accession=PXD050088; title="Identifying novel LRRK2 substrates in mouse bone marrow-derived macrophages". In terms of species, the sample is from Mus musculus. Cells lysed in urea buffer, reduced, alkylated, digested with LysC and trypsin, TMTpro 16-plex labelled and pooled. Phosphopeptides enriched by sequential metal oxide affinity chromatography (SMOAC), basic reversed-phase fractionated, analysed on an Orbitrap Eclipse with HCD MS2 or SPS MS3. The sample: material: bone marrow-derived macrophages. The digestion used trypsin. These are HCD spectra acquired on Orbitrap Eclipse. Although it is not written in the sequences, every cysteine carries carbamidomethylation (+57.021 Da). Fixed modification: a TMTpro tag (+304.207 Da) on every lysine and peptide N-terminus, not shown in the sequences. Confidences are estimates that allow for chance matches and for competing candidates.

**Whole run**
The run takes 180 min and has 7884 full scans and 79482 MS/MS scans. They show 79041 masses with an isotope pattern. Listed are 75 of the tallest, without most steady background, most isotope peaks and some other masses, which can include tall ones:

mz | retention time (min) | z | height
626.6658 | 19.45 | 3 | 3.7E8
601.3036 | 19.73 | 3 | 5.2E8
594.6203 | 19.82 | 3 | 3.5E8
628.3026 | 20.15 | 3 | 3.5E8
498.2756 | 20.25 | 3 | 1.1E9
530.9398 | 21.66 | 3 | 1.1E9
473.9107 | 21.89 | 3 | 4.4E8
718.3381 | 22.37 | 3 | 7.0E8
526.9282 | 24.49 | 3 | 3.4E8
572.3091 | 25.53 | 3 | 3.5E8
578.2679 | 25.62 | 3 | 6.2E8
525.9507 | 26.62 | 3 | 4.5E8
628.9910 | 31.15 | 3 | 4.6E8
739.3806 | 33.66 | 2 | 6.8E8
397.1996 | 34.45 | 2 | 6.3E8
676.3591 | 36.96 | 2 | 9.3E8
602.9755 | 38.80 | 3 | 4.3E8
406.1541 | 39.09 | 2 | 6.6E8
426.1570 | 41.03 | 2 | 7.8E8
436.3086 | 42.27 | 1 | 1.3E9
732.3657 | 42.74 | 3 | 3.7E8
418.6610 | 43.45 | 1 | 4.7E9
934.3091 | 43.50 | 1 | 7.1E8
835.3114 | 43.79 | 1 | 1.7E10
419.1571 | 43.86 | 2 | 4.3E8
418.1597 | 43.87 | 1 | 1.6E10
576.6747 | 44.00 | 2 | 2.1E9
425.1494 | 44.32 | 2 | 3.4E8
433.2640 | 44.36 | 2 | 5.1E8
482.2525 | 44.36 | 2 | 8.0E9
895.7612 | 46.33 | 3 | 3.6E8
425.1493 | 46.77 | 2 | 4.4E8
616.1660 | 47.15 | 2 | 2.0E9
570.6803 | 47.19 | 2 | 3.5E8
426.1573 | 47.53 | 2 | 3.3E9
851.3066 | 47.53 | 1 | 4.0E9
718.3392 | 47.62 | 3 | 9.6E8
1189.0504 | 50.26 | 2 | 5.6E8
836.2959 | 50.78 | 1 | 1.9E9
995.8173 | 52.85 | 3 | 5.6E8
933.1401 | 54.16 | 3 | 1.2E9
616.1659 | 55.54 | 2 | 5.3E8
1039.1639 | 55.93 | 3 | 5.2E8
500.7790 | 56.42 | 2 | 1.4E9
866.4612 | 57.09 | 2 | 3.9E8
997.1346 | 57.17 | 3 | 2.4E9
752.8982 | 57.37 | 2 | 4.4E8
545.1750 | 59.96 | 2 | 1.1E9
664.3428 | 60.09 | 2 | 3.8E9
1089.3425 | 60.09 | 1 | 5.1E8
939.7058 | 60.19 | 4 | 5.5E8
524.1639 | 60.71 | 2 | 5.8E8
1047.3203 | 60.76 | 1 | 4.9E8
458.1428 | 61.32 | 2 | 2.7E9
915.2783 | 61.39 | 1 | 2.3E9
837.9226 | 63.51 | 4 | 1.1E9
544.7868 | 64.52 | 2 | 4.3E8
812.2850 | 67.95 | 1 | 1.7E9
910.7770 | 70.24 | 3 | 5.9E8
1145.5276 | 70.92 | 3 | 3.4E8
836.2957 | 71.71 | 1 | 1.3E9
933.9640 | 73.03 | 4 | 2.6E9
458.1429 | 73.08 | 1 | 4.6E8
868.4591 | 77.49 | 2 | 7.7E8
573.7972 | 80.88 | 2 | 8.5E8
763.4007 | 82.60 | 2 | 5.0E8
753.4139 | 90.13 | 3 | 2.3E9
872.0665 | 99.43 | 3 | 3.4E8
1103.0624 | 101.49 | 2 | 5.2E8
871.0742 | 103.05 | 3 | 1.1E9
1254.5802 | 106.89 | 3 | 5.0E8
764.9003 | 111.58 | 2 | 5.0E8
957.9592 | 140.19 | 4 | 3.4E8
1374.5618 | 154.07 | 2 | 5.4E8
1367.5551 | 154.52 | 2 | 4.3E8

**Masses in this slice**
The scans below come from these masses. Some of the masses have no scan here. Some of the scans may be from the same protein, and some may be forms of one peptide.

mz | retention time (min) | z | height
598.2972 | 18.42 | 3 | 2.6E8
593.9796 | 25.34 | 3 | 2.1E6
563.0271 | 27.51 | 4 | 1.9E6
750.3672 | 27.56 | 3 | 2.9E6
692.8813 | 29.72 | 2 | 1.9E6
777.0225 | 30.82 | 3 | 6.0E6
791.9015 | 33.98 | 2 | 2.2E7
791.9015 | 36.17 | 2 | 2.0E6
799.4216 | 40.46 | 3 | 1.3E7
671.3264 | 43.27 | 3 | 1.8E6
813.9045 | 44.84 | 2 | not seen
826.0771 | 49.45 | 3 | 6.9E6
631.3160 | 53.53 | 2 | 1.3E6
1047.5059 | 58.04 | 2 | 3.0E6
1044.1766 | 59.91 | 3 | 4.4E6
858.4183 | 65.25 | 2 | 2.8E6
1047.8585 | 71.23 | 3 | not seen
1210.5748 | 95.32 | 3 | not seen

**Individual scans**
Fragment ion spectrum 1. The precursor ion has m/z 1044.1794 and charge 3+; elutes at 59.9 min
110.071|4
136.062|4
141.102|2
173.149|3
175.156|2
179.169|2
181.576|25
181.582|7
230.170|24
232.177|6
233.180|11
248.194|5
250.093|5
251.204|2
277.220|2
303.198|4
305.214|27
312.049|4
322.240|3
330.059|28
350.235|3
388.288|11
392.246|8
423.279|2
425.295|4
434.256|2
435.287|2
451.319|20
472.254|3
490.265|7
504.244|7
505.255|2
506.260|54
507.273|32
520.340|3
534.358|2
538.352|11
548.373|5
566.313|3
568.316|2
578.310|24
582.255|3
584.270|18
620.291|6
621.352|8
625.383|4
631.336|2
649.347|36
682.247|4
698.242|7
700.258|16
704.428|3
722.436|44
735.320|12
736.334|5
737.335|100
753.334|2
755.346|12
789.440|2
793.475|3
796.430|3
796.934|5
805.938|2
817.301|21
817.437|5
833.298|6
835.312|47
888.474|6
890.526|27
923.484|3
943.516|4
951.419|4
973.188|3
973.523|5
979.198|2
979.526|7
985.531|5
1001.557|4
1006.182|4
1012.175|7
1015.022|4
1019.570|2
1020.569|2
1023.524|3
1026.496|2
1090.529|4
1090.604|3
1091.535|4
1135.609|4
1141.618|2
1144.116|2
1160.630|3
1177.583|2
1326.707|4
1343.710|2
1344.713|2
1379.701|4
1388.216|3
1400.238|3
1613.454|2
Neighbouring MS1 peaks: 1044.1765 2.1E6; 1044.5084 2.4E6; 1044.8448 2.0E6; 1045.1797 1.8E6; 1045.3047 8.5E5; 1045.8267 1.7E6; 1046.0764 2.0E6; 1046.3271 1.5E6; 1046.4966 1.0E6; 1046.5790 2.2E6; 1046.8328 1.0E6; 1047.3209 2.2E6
Candidate: SDAAPAASDS(ph)KPSS(ph)AEPAPSSK, probability 0.50; alternatively SDAAPAASDS(ph)KPS(ph)SAEPAPSSK, probability 0.30; alternatively SDAAPAAS(ph)DSKPSS(ph)AEPAPSSK, probability 0.10; alternatively SDAAPAAS(ph)DSKPS(ph)SAEPAPSSK, probability 0.05
Too few site-determining ions to place the modification firmly.
Protein: Brain acid soluble protein 1 (Basp1, Q91XV3)
Labelled peaks for the first candidate: tag ion at 305.214 | b1 at 392.246 | y1 at 451.319 | b2 at 507.273 | y2-H2O at 520.340 | y2 at 538.352 | b3 at 578.310 | a4 at 621.352 | y3 at 625.383 | b4-H2O at 631.336 | b4 at 649.347 | y4-H2O at 704.428 | y4 at 722.436 | a6 at 789.440 | y5 at 793.475 | b11-H3PO4(2+) at 796.430 | b11-H3PO4(2+)+i at 796.934 | b6 at 817.437 | b7 at 888.474 | y6 at 890.526 | y7-H2O at 1001.557 | y7 at 1019.570 | y7+i at 1020.569 | b9 at 1090.529 | y8 at 1090.604 | b9+i at 1091.535 | y11-H3PO4 at 1343.710 | y11-H3PO4+i at 1344.713

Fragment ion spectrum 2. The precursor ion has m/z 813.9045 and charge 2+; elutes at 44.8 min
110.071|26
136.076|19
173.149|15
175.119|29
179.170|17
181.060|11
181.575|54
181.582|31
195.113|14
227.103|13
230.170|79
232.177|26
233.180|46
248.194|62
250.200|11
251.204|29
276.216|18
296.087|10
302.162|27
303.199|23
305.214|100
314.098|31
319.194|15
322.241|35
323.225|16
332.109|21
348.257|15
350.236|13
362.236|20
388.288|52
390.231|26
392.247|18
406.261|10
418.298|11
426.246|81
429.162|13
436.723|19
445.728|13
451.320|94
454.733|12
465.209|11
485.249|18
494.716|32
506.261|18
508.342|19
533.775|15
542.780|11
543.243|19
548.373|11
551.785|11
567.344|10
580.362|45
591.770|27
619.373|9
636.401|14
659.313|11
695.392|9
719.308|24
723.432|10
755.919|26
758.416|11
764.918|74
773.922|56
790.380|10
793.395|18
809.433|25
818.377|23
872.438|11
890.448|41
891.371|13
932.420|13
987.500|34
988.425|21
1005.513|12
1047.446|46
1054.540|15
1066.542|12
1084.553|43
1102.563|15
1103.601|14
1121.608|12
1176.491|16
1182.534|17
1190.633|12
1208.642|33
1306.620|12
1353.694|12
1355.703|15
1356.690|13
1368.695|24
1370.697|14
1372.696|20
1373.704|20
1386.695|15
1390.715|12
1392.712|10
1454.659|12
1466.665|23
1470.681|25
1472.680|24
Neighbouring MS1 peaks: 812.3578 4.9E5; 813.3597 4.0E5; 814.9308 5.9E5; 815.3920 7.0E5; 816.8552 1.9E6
Candidate: GY(ph)NVNDEK, probability 0.99
Protein: Brain acid soluble protein 1 (Basp1, Q91XV3)
Labelled peaks: imm Y at 136.076 | tag ion at 305.214 | b1 at 362.236 | y1 at 451.320 | y2 at 580.362 | y3 at 695.392 | b3 at 719.308 | parent-H3PO4(2+) at 764.918 | a4 at 790.380 | y4 at 809.433 | b4 at 818.377 | b5 at 932.420 | y6-NH3 at 1005.513 | b6 at 1047.446 | b7 at 1176.491

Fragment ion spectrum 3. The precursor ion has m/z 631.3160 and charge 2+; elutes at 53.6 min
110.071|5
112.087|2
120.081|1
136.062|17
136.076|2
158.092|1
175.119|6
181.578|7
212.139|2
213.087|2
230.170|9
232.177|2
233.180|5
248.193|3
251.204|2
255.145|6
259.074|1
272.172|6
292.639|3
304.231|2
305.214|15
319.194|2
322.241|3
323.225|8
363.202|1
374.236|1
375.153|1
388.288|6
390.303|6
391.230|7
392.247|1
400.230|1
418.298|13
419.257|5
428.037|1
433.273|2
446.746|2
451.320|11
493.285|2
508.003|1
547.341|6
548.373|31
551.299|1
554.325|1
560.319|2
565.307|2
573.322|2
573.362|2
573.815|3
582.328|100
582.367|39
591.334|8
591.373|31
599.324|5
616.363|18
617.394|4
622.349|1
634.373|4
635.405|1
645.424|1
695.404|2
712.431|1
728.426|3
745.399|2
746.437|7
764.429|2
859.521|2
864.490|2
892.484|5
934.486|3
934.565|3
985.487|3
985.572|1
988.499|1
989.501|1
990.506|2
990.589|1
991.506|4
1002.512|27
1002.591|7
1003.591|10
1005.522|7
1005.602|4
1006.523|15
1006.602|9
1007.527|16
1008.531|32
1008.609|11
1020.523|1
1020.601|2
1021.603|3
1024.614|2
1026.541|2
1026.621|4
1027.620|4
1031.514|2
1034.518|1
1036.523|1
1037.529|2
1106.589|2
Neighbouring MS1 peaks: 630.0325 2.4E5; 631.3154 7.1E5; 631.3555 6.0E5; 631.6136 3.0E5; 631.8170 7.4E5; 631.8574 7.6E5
Candidate: NYLS(ph)QPR, probability 0.99
Protein: V-type proton ATPase subunit B, brain isoform (Atp6v1b2, P62814)
Labelled peaks: imm R-NH3 at 112.087 | imm Y at 136.076 | y1-NH3 at 158.092 | y1 at 175.119 | y2-NH3 at 255.145 | y2 at 272.172 | tag ion at 305.214 | y3 at 400.230 | b1 at 419.257 | a2 at 554.325 | b3 at 695.404 | y6-H3PO4 at 745.399 | b4-H3PO4 at 764.429 | b5-H3PO4 at 892.484

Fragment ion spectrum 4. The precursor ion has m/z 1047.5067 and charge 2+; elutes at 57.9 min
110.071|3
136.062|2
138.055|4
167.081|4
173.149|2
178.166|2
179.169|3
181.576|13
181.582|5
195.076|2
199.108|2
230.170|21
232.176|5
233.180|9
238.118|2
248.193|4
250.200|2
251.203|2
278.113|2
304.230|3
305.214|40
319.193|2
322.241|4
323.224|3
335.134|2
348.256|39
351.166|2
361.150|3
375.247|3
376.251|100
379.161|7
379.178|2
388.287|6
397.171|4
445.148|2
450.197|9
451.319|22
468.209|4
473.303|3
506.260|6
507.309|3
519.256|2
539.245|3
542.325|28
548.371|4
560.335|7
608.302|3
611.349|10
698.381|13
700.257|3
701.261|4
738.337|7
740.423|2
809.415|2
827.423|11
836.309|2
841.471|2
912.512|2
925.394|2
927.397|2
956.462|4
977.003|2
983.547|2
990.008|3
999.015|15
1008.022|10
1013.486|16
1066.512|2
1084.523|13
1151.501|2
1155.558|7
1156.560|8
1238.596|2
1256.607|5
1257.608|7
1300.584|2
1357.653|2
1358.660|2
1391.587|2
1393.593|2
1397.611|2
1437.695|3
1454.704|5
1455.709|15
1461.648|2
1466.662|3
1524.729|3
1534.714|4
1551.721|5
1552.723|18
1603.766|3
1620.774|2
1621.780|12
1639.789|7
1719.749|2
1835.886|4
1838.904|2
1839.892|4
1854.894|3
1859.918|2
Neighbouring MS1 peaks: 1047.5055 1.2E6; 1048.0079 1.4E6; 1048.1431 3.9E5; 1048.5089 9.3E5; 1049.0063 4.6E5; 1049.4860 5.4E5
Candidate: APS(ph)PTTAAGEESCK, probability 0.98
Protein: Microtubule cross-linking factor 2 (Mtcl2, E1U8D0)
Labelled peaks: PT internal at 199.108 | tag ion at 305.214 | a1 at 348.256 | b1 at 376.251 | y1 at 451.319 | b2 at 473.303 | b3-H3PO4 at 542.325 | y2 at 611.349 | y3 at 698.381 | b5-H3PO4 at 740.423 | y4-H2O at 809.415 | y4 at 827.423 | b6-H3PO4 at 841.471 | b7-H3PO4 at 912.512 | y5 at 956.462 | b8-H3PO4 at 983.547 | y6 at 1013.486 | y7-H2O at 1066.512 | y7 at 1084.523 | y8 at 1155.558 | y8+i at 1156.560 | y9-H2O at 1238.596 | y9 at 1256.607 | y9+i at 1257.608 | y10 at 1357.653 | y10+i at 1358.660 | y11 at 1454.704 | y13-H3PO4 at 1620.774

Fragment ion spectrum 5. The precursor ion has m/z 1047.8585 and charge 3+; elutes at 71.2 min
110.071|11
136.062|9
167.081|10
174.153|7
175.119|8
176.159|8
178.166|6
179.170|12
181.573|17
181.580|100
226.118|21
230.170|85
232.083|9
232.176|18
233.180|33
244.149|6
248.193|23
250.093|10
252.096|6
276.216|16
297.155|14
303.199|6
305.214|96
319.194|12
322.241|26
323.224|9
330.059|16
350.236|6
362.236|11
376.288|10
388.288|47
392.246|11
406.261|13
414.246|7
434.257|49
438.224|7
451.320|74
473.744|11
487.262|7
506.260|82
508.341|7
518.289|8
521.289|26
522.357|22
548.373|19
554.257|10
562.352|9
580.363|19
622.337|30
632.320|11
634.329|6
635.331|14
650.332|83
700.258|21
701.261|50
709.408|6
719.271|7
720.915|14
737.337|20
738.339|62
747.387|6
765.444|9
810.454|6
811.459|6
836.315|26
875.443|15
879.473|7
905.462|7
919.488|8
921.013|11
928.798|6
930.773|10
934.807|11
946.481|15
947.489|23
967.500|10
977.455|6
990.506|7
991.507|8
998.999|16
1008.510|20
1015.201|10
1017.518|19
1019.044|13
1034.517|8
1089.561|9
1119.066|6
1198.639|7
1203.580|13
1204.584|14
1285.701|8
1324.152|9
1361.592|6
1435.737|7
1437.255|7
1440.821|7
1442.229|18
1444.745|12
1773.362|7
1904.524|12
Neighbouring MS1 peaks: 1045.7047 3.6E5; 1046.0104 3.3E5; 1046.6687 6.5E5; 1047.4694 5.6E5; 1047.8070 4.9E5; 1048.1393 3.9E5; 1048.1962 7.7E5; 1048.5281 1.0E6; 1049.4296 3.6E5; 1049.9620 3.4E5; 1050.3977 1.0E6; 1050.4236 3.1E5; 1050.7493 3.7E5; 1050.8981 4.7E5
Candidate: ESEPQAAADATEVKES(ph)TEEK, probability 0.95
Protein: Brain acid soluble protein 1 (Basp1, Q91XV3)
Labelled peaks: PQA internal at 297.155 | tag ion at 305.214 | a1 at 406.261 | b1 at 434.257 | y1 at 451.320 | b2 at 521.289 | PQAAAD internal at 554.257 | y2-H2O at 562.352 | y2 at 580.363 | a3 at 622.337 | b3-H2O at 632.320 | b3 at 650.332 | y3 at 709.408 | y7-H3PO4(2+) at 720.915 | b4 at 747.387 | y4 at 810.454 | y4+i at 811.459 | b5 at 875.443 | y5-H3PO4 at 879.473 | y11-H3PO4(2+) at 921.013 | b6 at 946.481 | y5 at 977.455 | y6-H3PO4 at 1008.510 | parent-H3PO4(3+) at 1015.201 | b7 at 1017.518 | b9 at 1203.580 | b9+i at 1204.584 | y7-H3PO4 at 1440.821

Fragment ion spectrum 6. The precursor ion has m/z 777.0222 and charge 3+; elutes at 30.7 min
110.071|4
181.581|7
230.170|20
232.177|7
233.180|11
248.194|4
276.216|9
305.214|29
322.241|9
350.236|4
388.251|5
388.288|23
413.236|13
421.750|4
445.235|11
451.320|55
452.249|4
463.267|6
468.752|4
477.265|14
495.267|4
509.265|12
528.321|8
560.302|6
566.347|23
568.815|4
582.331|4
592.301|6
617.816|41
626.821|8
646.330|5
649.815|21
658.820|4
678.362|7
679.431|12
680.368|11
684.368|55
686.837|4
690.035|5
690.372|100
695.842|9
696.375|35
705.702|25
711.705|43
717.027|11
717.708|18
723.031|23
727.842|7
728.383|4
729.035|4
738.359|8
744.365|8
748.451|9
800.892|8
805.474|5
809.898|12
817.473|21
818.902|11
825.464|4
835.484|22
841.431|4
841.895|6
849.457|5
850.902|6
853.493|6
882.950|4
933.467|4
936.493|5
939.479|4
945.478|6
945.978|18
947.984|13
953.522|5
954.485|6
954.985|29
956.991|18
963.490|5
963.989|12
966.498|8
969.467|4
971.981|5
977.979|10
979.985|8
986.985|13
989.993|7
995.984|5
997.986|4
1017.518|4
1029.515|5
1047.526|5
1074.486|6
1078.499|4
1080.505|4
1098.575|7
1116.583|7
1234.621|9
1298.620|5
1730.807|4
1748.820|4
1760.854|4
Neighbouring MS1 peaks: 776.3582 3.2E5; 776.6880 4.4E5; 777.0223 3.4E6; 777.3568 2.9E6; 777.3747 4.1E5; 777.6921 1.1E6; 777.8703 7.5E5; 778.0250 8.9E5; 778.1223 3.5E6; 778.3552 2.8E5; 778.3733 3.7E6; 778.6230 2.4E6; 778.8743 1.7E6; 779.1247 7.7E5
Candidate: M(ox)GHSRQPS(ph)DSS(ph)IDK, probability 0.85; alternatively M(ox)GHSRQPS(ph)DS(ph)SIDK, probability 0.10
Too few site-determining ions to place the modification firmly.
Protein: Huntingtin (Htt, P42859)
Labelled peaks for the first candidate: imm H at 110.071 | tag ion at 305.214 | b5(2+) at 445.235 | y1 at 451.320 | b1 at 452.249 | y2 at 566.347 | b3-CH4SO at 582.331 | b8-H3PO4(2+) at 592.301 | b3 at 646.330 | b9-H3PO4(2+) at 649.815 | y3 at 679.431 | parent-H3PO4(3+) at 744.365 | y4-H3PO4 at 748.451 | b5-CH4SO at 825.464 | y5-H3PO4 at 835.484 | y5 at 933.467 | b6-CH4SO at 953.522 | b6 at 1017.518 | b9-H3PO4 at 1298.620

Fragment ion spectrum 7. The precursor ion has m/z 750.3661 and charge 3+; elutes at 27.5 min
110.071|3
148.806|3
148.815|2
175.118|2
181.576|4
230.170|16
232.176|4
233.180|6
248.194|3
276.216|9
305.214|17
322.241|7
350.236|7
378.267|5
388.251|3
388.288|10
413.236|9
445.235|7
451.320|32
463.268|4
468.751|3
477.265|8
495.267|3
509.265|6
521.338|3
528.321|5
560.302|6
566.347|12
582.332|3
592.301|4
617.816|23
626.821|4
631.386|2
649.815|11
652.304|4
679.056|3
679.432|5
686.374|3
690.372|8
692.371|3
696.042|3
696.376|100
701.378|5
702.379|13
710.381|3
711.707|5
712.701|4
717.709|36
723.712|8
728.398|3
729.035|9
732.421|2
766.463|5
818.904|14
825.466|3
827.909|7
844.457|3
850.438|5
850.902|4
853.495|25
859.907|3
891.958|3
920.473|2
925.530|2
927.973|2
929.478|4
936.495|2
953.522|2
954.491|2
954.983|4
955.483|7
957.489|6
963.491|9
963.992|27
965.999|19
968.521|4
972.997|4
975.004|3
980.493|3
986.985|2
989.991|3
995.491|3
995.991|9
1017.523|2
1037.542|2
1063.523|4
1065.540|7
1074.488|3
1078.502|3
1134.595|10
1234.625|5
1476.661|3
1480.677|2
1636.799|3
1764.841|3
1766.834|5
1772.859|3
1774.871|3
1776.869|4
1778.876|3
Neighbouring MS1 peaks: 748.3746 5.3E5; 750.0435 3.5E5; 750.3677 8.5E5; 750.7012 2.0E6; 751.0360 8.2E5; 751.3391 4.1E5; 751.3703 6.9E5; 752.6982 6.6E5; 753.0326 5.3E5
Relative to scan 6, the neutral mass is about 79.97 Da lighter. The peaks in common include scan 6's b5(2+), b6, y1, y2 and y3. Moved by the same mass: that scan's y5 to 853.495.
Candidate: M(ox)GHSRQPS(ph)DSSIDK, probability 0.99
Protein: Huntingtin (Htt, P42859)
Labelled peaks: imm H at 110.071 | tag ion at 305.214 | b5(2+) at 445.235 | y1 at 451.320 | y2 at 566.347 | b3-CH4SO at 582.332 | b8-H3PO4(2+) at 592.301 | b9-H3PO4(2+) at 649.815 | y3 at 679.432 | parent-H3PO4(3+) at 717.709 | parent-CH4SO(3+) at 729.035 | y4 at 766.463 | b5-CH4SO at 825.466 | y13-H3PO4(2+) at 850.438 | b13-H3PO4(2+) at 850.902 | y5 at 853.495 | b6-CH4SO at 953.522 | y6 at 968.521 | b6 at 1017.523 | y7-H3PO4 at 1037.542 | y8-H3PO4 at 1134.595

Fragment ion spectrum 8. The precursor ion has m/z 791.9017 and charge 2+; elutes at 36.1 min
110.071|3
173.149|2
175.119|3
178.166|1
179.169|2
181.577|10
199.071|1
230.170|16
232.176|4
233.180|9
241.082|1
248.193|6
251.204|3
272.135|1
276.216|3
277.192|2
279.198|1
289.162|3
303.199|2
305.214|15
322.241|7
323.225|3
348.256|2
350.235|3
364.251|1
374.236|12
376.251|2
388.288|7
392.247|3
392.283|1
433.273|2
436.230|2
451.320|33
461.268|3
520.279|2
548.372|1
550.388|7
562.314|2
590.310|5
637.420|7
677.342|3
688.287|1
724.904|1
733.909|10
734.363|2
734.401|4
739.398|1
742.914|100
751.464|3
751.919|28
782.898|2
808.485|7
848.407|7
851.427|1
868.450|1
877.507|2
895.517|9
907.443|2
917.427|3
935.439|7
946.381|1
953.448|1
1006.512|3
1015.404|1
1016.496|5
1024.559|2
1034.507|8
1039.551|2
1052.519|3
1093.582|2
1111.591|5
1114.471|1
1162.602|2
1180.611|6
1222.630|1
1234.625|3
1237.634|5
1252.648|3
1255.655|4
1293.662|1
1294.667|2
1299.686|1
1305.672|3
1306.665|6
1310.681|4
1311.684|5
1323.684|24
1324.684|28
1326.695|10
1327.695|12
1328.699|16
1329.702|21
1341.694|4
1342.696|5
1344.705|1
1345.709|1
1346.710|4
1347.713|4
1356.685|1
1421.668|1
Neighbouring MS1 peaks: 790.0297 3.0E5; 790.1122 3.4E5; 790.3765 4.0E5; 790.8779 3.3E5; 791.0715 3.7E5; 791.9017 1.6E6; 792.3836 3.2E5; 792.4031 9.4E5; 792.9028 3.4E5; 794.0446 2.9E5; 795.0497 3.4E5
Candidate: S(ph)SESGNSVK, probability 0.55; alternatively SS(ph)ESGNSVK, probability 0.40
Too few site-determining ions to place the modification firmly.
Protein: PSME3-interacting protein (Psme3ip1, Q91WE2)
Labelled peaks for the first candidate: tag ion at 305.214 | y1 at 451.320 | b2-H3PO4 at 461.268 | y2 at 550.388 | b3-H3PO4 at 590.310 | y3 at 637.420 | b4-H3PO4 at 677.342 | b3 at 688.287 | b5-H3PO4 at 734.363 | parent-H3PO4(2+) at 742.914 | y4 at 751.464 | parent-H2O(2+) at 782.898 | y5 at 808.485 | b6-H3PO4 at 848.407 | y6-H2O at 877.507 | y6 at 895.517 | b7-H3PO4 at 935.439 | b6 at 946.381 | b7-H2O at 1015.404 | y7 at 1024.559 | b8-H3PO4 at 1034.507 | y8-H2O at 1093.582 | y8 at 1111.591 | b8-H2O at 1114.471

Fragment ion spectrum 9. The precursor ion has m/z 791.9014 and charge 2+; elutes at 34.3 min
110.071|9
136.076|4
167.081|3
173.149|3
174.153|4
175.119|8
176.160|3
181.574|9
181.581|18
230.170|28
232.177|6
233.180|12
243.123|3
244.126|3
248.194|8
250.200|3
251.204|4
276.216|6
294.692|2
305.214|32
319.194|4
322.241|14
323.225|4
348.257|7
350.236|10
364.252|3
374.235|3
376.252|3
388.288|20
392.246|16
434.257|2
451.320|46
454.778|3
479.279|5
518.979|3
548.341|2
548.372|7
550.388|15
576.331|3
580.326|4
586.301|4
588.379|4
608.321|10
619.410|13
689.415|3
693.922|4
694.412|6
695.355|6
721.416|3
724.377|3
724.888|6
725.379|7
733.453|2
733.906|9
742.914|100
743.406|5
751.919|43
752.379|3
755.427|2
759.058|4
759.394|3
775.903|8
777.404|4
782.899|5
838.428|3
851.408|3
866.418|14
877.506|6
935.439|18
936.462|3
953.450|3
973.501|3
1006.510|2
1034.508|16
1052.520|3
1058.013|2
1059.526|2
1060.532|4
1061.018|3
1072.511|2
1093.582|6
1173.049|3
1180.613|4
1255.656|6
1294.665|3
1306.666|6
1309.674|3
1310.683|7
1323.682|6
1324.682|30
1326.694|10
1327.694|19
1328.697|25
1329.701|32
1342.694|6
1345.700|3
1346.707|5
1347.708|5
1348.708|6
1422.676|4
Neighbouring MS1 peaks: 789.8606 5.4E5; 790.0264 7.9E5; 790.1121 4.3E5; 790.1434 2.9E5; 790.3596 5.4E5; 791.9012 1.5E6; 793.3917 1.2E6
Candidate: SSESGNS(ph)VK, probability 0.99
Protein: PSME3-interacting protein (Psme3ip1, Q91WE2)
Labelled peaks: tag ion at 305.214 | a1 at 364.252 | b1 at 392.246 | y1 at 451.320 | b2 at 479.279 | y2 at 550.388 | a3 at 580.326 | b3 at 608.321 | y3-H3PO4 at 619.410 | b4 at 695.355 | a5 at 724.377 | y4-H3PO4 at 733.453 | parent-H3PO4(2+) at 742.914 | b5 at 752.379 | parent-H2O(2+) at 782.899 | a6 at 838.428 | b6 at 866.418 | y6-H3PO4 at 877.506 | b7-H3PO4 at 935.439 | b8-H3PO4 at 1034.508 | y8-H3PO4 at 1093.582

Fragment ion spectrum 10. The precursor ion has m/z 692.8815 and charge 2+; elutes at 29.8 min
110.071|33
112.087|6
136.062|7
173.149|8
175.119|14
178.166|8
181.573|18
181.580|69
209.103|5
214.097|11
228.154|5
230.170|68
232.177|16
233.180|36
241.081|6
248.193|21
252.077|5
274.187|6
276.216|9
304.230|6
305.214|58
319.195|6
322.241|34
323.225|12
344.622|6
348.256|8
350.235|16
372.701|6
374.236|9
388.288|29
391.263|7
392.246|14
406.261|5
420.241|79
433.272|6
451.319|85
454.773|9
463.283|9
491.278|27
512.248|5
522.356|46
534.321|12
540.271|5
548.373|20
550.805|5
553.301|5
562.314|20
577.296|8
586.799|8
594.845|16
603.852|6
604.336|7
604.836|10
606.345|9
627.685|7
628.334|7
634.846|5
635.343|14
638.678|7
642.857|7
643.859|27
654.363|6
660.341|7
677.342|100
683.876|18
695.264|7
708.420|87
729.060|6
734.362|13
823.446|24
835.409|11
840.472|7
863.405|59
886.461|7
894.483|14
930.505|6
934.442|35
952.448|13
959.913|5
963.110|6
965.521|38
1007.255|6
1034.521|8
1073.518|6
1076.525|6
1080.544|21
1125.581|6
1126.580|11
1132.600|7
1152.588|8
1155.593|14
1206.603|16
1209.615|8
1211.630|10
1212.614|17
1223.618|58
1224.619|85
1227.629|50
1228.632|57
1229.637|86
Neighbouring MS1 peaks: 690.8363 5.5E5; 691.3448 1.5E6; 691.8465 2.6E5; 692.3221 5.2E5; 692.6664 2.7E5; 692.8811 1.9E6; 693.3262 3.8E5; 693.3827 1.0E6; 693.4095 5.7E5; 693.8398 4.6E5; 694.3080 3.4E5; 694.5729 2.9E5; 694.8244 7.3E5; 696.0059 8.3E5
Candidate: DAADGEAK, probability 0.99
Protein: Brain acid soluble protein 1 (Basp1, Q91XV3)
Labelled peaks: tag ion at 305.214 | a1 at 392.246 | b1 at 420.241 | y1 at 451.319 | a2 at 463.283 | b2 at 491.278 | y2 at 522.356 | a3 at 534.321 | b3 at 562.314 | b4 at 677.342 | parent-H2O(2+) at 683.876 | y4 at 708.420 | b5 at 734.362 | y5 at 823.446 | a6 at 835.409 | b6 at 863.405 | y6 at 894.483 | b7 at 934.442 | y7 at 965.521

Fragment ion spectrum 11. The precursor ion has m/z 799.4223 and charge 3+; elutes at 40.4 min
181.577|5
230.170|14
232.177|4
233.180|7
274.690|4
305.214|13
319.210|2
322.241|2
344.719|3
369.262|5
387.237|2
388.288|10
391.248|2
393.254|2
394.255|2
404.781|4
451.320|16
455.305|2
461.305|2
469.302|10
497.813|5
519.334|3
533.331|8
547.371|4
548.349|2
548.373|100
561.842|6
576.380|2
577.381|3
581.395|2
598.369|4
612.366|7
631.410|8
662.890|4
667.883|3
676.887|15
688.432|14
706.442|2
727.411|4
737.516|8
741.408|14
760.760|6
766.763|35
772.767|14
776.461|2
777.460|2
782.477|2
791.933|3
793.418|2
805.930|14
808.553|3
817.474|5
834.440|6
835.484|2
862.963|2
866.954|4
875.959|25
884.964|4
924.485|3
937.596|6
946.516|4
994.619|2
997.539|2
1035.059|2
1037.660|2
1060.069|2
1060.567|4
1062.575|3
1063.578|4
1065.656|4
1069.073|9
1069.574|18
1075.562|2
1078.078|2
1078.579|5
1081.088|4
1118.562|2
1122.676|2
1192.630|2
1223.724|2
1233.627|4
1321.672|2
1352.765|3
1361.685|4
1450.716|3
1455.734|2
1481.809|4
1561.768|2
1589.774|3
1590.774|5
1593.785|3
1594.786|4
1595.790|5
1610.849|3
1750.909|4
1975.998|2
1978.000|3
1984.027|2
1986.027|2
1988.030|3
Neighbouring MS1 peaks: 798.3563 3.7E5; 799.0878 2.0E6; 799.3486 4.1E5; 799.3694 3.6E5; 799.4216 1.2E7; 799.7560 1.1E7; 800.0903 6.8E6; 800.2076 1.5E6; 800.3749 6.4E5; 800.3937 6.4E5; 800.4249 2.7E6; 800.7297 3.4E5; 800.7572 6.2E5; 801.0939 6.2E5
Candidate: KAEGAGTEEEGT(ph)PK, probability 0.99
Protein: Brain acid soluble protein 1 (Basp1, Q91XV3)
Labelled peaks: y2(2+) at 274.690 | tag ion at 305.214 | y4-H3PO4(2+) at 344.719 | b1(2+) at 369.262 | b2(2+) at 404.781 | y1 at 451.320 | b3(2+) at 469.302 | b4(2+) at 497.813 | b5(2+) at 533.331 | y2 at 548.373 | b6(2+) at 561.842 | b7(2+) at 612.366 | y3-H3PO4 at 631.410 | b8-H2O(2+) at 667.883 | b8(2+) at 676.887 | y4-H3PO4 at 688.432 | b1 at 737.516 | b9(2+) at 741.408 | parent-H3PO4(3+) at 766.763 | parent-H2O(3+) at 793.418 | b10(2+) at 805.930 | b2 at 808.553 | y5-H3PO4 at 817.474 | b11(2+) at 834.440 | b12-H3PO4(2+) at 875.959 | b13-H3PO4(2+) at 924.485 | b3 at 937.596 | y6-H3PO4 at 946.516 | b4 at 994.619 | a5 at 1037.660 | b5 at 1065.656 | y7-H3PO4 at 1075.562 | b6 at 1122.676 | b7 at 1223.724 | y9-H3PO4 at 1233.627 | b8 at 1352.765 | y11-H3PO4 at 1361.685 | b9 at 1481.809 | y13-H3PO4 at 1561.768 | b10 at 1610.849 | b12-H3PO4 at 1750.909

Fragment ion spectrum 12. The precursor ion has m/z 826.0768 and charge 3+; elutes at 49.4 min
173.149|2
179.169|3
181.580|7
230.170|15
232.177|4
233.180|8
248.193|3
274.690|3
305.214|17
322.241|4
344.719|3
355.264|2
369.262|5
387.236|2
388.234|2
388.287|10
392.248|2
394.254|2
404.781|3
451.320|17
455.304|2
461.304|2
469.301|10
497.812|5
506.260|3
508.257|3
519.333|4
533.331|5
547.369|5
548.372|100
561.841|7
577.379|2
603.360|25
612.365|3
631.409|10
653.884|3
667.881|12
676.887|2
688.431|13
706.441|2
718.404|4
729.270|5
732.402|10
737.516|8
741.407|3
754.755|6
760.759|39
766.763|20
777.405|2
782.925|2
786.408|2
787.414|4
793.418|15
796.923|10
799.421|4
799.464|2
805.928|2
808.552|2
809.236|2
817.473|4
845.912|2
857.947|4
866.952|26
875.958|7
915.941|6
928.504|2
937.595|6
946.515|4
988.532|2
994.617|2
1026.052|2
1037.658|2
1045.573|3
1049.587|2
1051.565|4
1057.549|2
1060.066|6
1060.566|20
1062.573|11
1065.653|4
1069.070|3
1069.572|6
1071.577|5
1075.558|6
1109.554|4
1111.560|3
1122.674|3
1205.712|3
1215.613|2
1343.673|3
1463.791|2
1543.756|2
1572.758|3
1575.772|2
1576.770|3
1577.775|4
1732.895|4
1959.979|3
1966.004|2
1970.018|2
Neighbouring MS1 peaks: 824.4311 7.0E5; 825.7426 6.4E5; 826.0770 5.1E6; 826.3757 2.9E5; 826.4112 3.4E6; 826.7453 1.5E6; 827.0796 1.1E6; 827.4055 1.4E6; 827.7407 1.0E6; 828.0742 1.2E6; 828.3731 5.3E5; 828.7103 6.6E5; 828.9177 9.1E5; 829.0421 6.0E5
Against scan 11, the neutral mass is about 79.96 Da heavier. Shared peaks include scan 11's b4(2+), b5, b5(2+), b6, b6(2+), y1, y2 and y2(2+). Moved by the same mass, divided by the ion's charge: that scan's b10(2+) to 845.912.
Candidate: KAEGAGT(ph)EEEGT(ph)PK, probability 0.99
Protein: Brain acid soluble protein 1 (Basp1, Q91XV3)
Labelled peaks: y2(2+) at 274.690 | tag ion at 305.214 | y4-H3PO4(2+) at 344.719 | b1(2+) at 369.262 | b2(2+) at 404.781 | y1 at 451.320 | b3(2+) at 469.301 | b4(2+) at 497.812 | b5(2+) at 533.331 | y2 at 548.372 | b6(2+) at 561.841 | b7-H3PO4(2+) at 603.360 | y3-H3PO4 at 631.409 | b8-H3PO4(2+) at 667.881 | y4-H3PO4 at 688.431 | b9-H3PO4(2+) at 732.402 | b1 at 737.516 | y4 at 786.408 | parent-H3PO4(3+) at 793.418 | b10-H3PO4(2+) at 796.923 | b2 at 808.552 | y5-H3PO4 at 817.473 | b10(2+) at 845.912 | b12-H3PO4(2+) at 915.941 | b3 at 937.595 | y6-H3PO4 at 946.515 | b4 at 994.617 | a5 at 1037.658 | b5 at 1065.653 | y7-H3PO4 at 1075.558 | b6 at 1122.674 | b7-H3PO4 at 1205.712 | b9-H3PO4 at 1463.791 | b9-H2O at 1543.756

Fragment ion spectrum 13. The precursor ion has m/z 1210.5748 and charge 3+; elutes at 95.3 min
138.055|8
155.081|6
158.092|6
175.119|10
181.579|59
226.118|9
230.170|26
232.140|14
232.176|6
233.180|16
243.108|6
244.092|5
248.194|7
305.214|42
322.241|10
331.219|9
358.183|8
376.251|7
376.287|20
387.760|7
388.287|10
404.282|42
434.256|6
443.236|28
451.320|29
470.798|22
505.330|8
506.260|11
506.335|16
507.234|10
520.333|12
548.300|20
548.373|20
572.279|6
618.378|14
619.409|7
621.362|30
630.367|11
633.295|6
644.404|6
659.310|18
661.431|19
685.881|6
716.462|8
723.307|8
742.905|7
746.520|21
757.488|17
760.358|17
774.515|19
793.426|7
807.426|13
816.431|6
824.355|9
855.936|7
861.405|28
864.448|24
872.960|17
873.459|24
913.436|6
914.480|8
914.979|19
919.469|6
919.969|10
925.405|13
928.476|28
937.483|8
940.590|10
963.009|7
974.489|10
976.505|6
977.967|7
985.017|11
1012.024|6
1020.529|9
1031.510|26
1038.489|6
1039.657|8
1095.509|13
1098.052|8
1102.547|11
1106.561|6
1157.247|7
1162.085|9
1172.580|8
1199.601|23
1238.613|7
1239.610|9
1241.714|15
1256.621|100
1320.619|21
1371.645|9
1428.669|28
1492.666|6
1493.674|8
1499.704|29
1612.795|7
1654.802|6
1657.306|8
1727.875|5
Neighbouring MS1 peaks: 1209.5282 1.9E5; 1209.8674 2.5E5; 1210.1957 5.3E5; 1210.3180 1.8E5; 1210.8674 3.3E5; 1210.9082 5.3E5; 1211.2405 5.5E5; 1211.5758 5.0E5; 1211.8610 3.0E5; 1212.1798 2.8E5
Candidate: VTRLPS(ph)VSDENENQLAGDGPAGLTTSEGAM(ox)GR, probability 0.99
Protein: Consortin (Cnst, Q8CBC4)
Labelled peaks: y1-NH3 at 158.092 | y1 at 175.119 | y3-NH3(2+) at 181.579 | GPA internal at 226.118 | y2 at 232.140 | AGD internal at 244.092 | tag ion at 305.214 | b3(2+) at 331.219 | a1 at 376.287 | b4(2+) at 387.760 | b1 at 404.282 | y5-CH4SO at 443.236 | b6-H3PO4(2+) at 470.798 | b2 at 505.330 | y5 at 507.234 | b7-H3PO4(2+) at 520.333 | y6-CH4SO at 572.279 | b9-H3PO4(2+) at 621.362 | b3-NH3 at 644.404 | y7-CH4SO at 659.310 | b3 at 661.431 | b10-H3PO4(2+) at 685.881 | y7 at 723.307 | b11-H3PO4(2+) at 742.905 | a4 at 746.520 | b4-NH3 at 757.488 | y8-CH4SO at 760.358 | b4 at 774.515 | b12-H3PO4(2+) at 807.426 | y8 at 824.355 | y9-CH4SO at 861.405 | b13-H3PO4(2+) at 864.448 | b13(2+) at 913.436 | y9 at 925.405 | b14-H3PO4(2+) at 928.476 | b6-H3PO4 at 940.590 | y10-CH4SO at 974.489 | b15-H3PO4(2+) at 985.017 | b16-H3PO4(2+) at 1020.529 | y11-CH4SO at 1031.510 | y10 at 1038.489 | b7-H3PO4 at 1039.657 | y11 at 1095.509 | y12-CH4SO at 1102.547 | b18-H3PO4(2+) at 1106.561 | y13-CH4SO at 1199.601 | b9-H3PO4 at 1241.714 | y14-CH4SO at 1256.621 | y14 at 1320.619 | y15-CH4SO at 1371.645 | y16-CH4SO at 1428.669 | y16 at 1492.666 | y16+i at 1493.674 | y17-CH4SO at 1499.704 | y18-CH4SO at 1612.795 | b13-H3PO4 at 1727.875

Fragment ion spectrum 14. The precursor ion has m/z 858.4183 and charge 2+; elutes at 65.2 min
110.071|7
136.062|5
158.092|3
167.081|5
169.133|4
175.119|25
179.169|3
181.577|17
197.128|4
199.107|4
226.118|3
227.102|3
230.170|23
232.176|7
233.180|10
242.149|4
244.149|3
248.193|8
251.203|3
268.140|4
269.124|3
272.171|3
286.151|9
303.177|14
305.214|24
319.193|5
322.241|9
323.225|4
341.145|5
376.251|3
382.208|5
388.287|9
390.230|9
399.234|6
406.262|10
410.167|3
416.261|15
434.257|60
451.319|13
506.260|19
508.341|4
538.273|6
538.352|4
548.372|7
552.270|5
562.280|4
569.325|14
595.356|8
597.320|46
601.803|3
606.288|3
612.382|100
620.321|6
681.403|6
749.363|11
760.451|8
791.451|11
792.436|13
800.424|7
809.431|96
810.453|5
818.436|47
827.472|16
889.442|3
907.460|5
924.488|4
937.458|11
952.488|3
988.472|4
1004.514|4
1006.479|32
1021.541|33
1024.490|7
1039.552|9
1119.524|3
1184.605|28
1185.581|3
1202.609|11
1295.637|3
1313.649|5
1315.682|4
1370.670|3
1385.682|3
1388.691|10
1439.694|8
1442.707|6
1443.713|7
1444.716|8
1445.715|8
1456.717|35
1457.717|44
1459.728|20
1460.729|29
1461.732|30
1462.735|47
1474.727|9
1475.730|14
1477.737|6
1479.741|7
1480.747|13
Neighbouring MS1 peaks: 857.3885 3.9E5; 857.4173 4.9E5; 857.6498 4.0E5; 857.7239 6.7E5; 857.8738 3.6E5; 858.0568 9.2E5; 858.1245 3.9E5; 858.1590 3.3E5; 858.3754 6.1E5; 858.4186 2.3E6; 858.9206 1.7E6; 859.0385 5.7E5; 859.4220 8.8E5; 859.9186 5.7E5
Candidate: EYPDQS(ph)PVLQR, probability 0.99
Protein: Receptor-interacting serine/threonine-protein kinase 1 (Ripk1, Q60855)
Labelled peaks: y1-NH3 at 158.092 | PV-CO internal at 169.133 | y1 at 175.119 | PV internal at 197.128 | LQ internal at 242.149 | y2-NH3 at 286.151 | y2 at 303.177 | tag ion at 305.214 | PDQ internal at 341.145 | y3-NH3 at 399.234 | a1 at 406.262 | y3 at 416.261 | b1 at 434.257 | a2 at 569.325 | y5-NH3 at 595.356 | b2 at 597.320 | y5 at 612.382 | y6-H3PO4 at 681.403 | parent-H3PO4(2+) at 809.431 | y8-H3PO4 at 924.488 | b5 at 937.458 | b6-H3PO4 at 1006.479 | y9-H3PO4 at 1021.541 | y9 at 1119.524 | y10-H3PO4 at 1184.605 | b8-H3PO4 at 1202.609 | b9-H3PO4 at 1315.682

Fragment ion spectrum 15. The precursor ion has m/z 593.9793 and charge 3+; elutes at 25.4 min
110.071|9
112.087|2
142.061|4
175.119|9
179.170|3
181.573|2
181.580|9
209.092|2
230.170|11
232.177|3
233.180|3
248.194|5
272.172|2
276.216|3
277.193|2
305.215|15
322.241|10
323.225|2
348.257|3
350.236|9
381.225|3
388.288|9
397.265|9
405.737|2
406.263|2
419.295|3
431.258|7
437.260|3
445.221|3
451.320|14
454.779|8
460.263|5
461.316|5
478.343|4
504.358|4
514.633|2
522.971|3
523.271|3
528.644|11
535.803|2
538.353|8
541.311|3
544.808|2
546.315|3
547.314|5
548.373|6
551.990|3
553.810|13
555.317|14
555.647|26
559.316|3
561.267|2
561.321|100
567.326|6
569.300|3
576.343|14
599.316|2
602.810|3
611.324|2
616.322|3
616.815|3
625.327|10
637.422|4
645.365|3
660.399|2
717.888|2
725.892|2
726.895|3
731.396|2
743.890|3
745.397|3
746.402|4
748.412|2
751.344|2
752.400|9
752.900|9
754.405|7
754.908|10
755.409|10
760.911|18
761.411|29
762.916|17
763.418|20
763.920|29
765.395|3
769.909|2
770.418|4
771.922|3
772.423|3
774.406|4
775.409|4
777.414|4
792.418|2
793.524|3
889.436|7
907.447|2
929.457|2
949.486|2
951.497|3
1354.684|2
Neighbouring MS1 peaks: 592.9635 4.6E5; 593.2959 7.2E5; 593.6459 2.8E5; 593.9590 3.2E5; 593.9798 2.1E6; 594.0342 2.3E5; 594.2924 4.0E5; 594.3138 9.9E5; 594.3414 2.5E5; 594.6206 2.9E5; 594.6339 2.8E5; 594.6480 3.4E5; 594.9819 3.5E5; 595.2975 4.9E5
Candidate: RDS(ph)EDRVSK, probability 0.99
Protein: Consortin (Cnst, Q8CBC4)
Labelled peaks: imm R-NH3 at 112.087 | tag ion at 305.215 | y4(2+) at 397.265 | b5-H3PO4(2+) at 445.221 | y1 at 451.320 | y5(2+) at 454.779 | b1 at 461.316 | b6-H3PO4(2+) at 523.271 | y2 at 538.353 | y7-H3PO4(2+) at 553.810 | b2-NH3 at 559.316 | parent-H3PO4(3+) at 561.321 | b2 at 576.343 | y8-H3PO4(2+) at 611.324 | b8-H3PO4(2+) at 616.322 | y3 at 637.422 | b3-H3PO4 at 645.365 | b4-H3PO4 at 774.406 | b4-H3PO4+i at 775.409 | y4 at 793.524 | b5-H3PO4 at 889.436

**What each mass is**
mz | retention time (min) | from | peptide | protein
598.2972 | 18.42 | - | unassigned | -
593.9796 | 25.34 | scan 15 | RDS(ph)EDRVSK | Cnst
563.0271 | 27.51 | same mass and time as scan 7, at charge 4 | M(ox)GHSRQPS(ph)DSSIDK | Htt
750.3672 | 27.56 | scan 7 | M(ox)GHSRQPS(ph)DSSIDK | Htt
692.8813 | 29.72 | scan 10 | DAADGEAK | Basp1
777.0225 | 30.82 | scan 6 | M(ox)GHSRQPS(ph)DSS(ph)IDK (site uncertain) | Htt
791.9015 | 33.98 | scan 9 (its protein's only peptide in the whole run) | SSESGNS(ph)VK | Psme3ip1 (rests on one peptide)
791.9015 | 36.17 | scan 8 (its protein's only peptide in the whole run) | S(ph)SESGNSVK (site uncertain) | Psme3ip1 (rests on one peptide)
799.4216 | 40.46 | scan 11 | KAEGAGTEEEGT(ph)PK | Basp1
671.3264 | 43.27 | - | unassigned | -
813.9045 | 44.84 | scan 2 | GY(ph)NVNDEK | Basp1
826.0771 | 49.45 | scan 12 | KAEGAGT(ph)EEEGT(ph)PK | Basp1
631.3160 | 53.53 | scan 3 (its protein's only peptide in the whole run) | NYLS(ph)QPR | Atp6v1b2 (rests on one peptide)
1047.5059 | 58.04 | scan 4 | APS(ph)PTTAAGEESCK | Mtcl2
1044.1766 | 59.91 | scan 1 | SDAAPAASDS(ph)KPSS(ph)AEPAPSSK (site uncertain) | Basp1
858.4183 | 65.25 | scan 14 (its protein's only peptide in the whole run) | EYPDQS(ph)PVLQR | Ripk1 (rests on one peptide)
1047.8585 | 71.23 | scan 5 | ESEPQAAADATEVKES(ph)TEEK | Basp1
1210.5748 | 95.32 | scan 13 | VTRLPS(ph)VSDENENQLAGDGPAGLTTSEGAM(ox)GR | Cnst

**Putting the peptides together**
- Scans 1, 2, 5, 10, 11 and 12: 5 peptides of Brain acid soluble protein 1 (Basp1, Q91XV3). These scans cover residues 11-18, 25-58, 61-68 and 160-181 of its 226 residues.
- Scans 13 and 15: 2 peptides of Consortin (Cnst, Q8CBC4). These scans cover residues 29-60 and 520-528 of its 711 residues.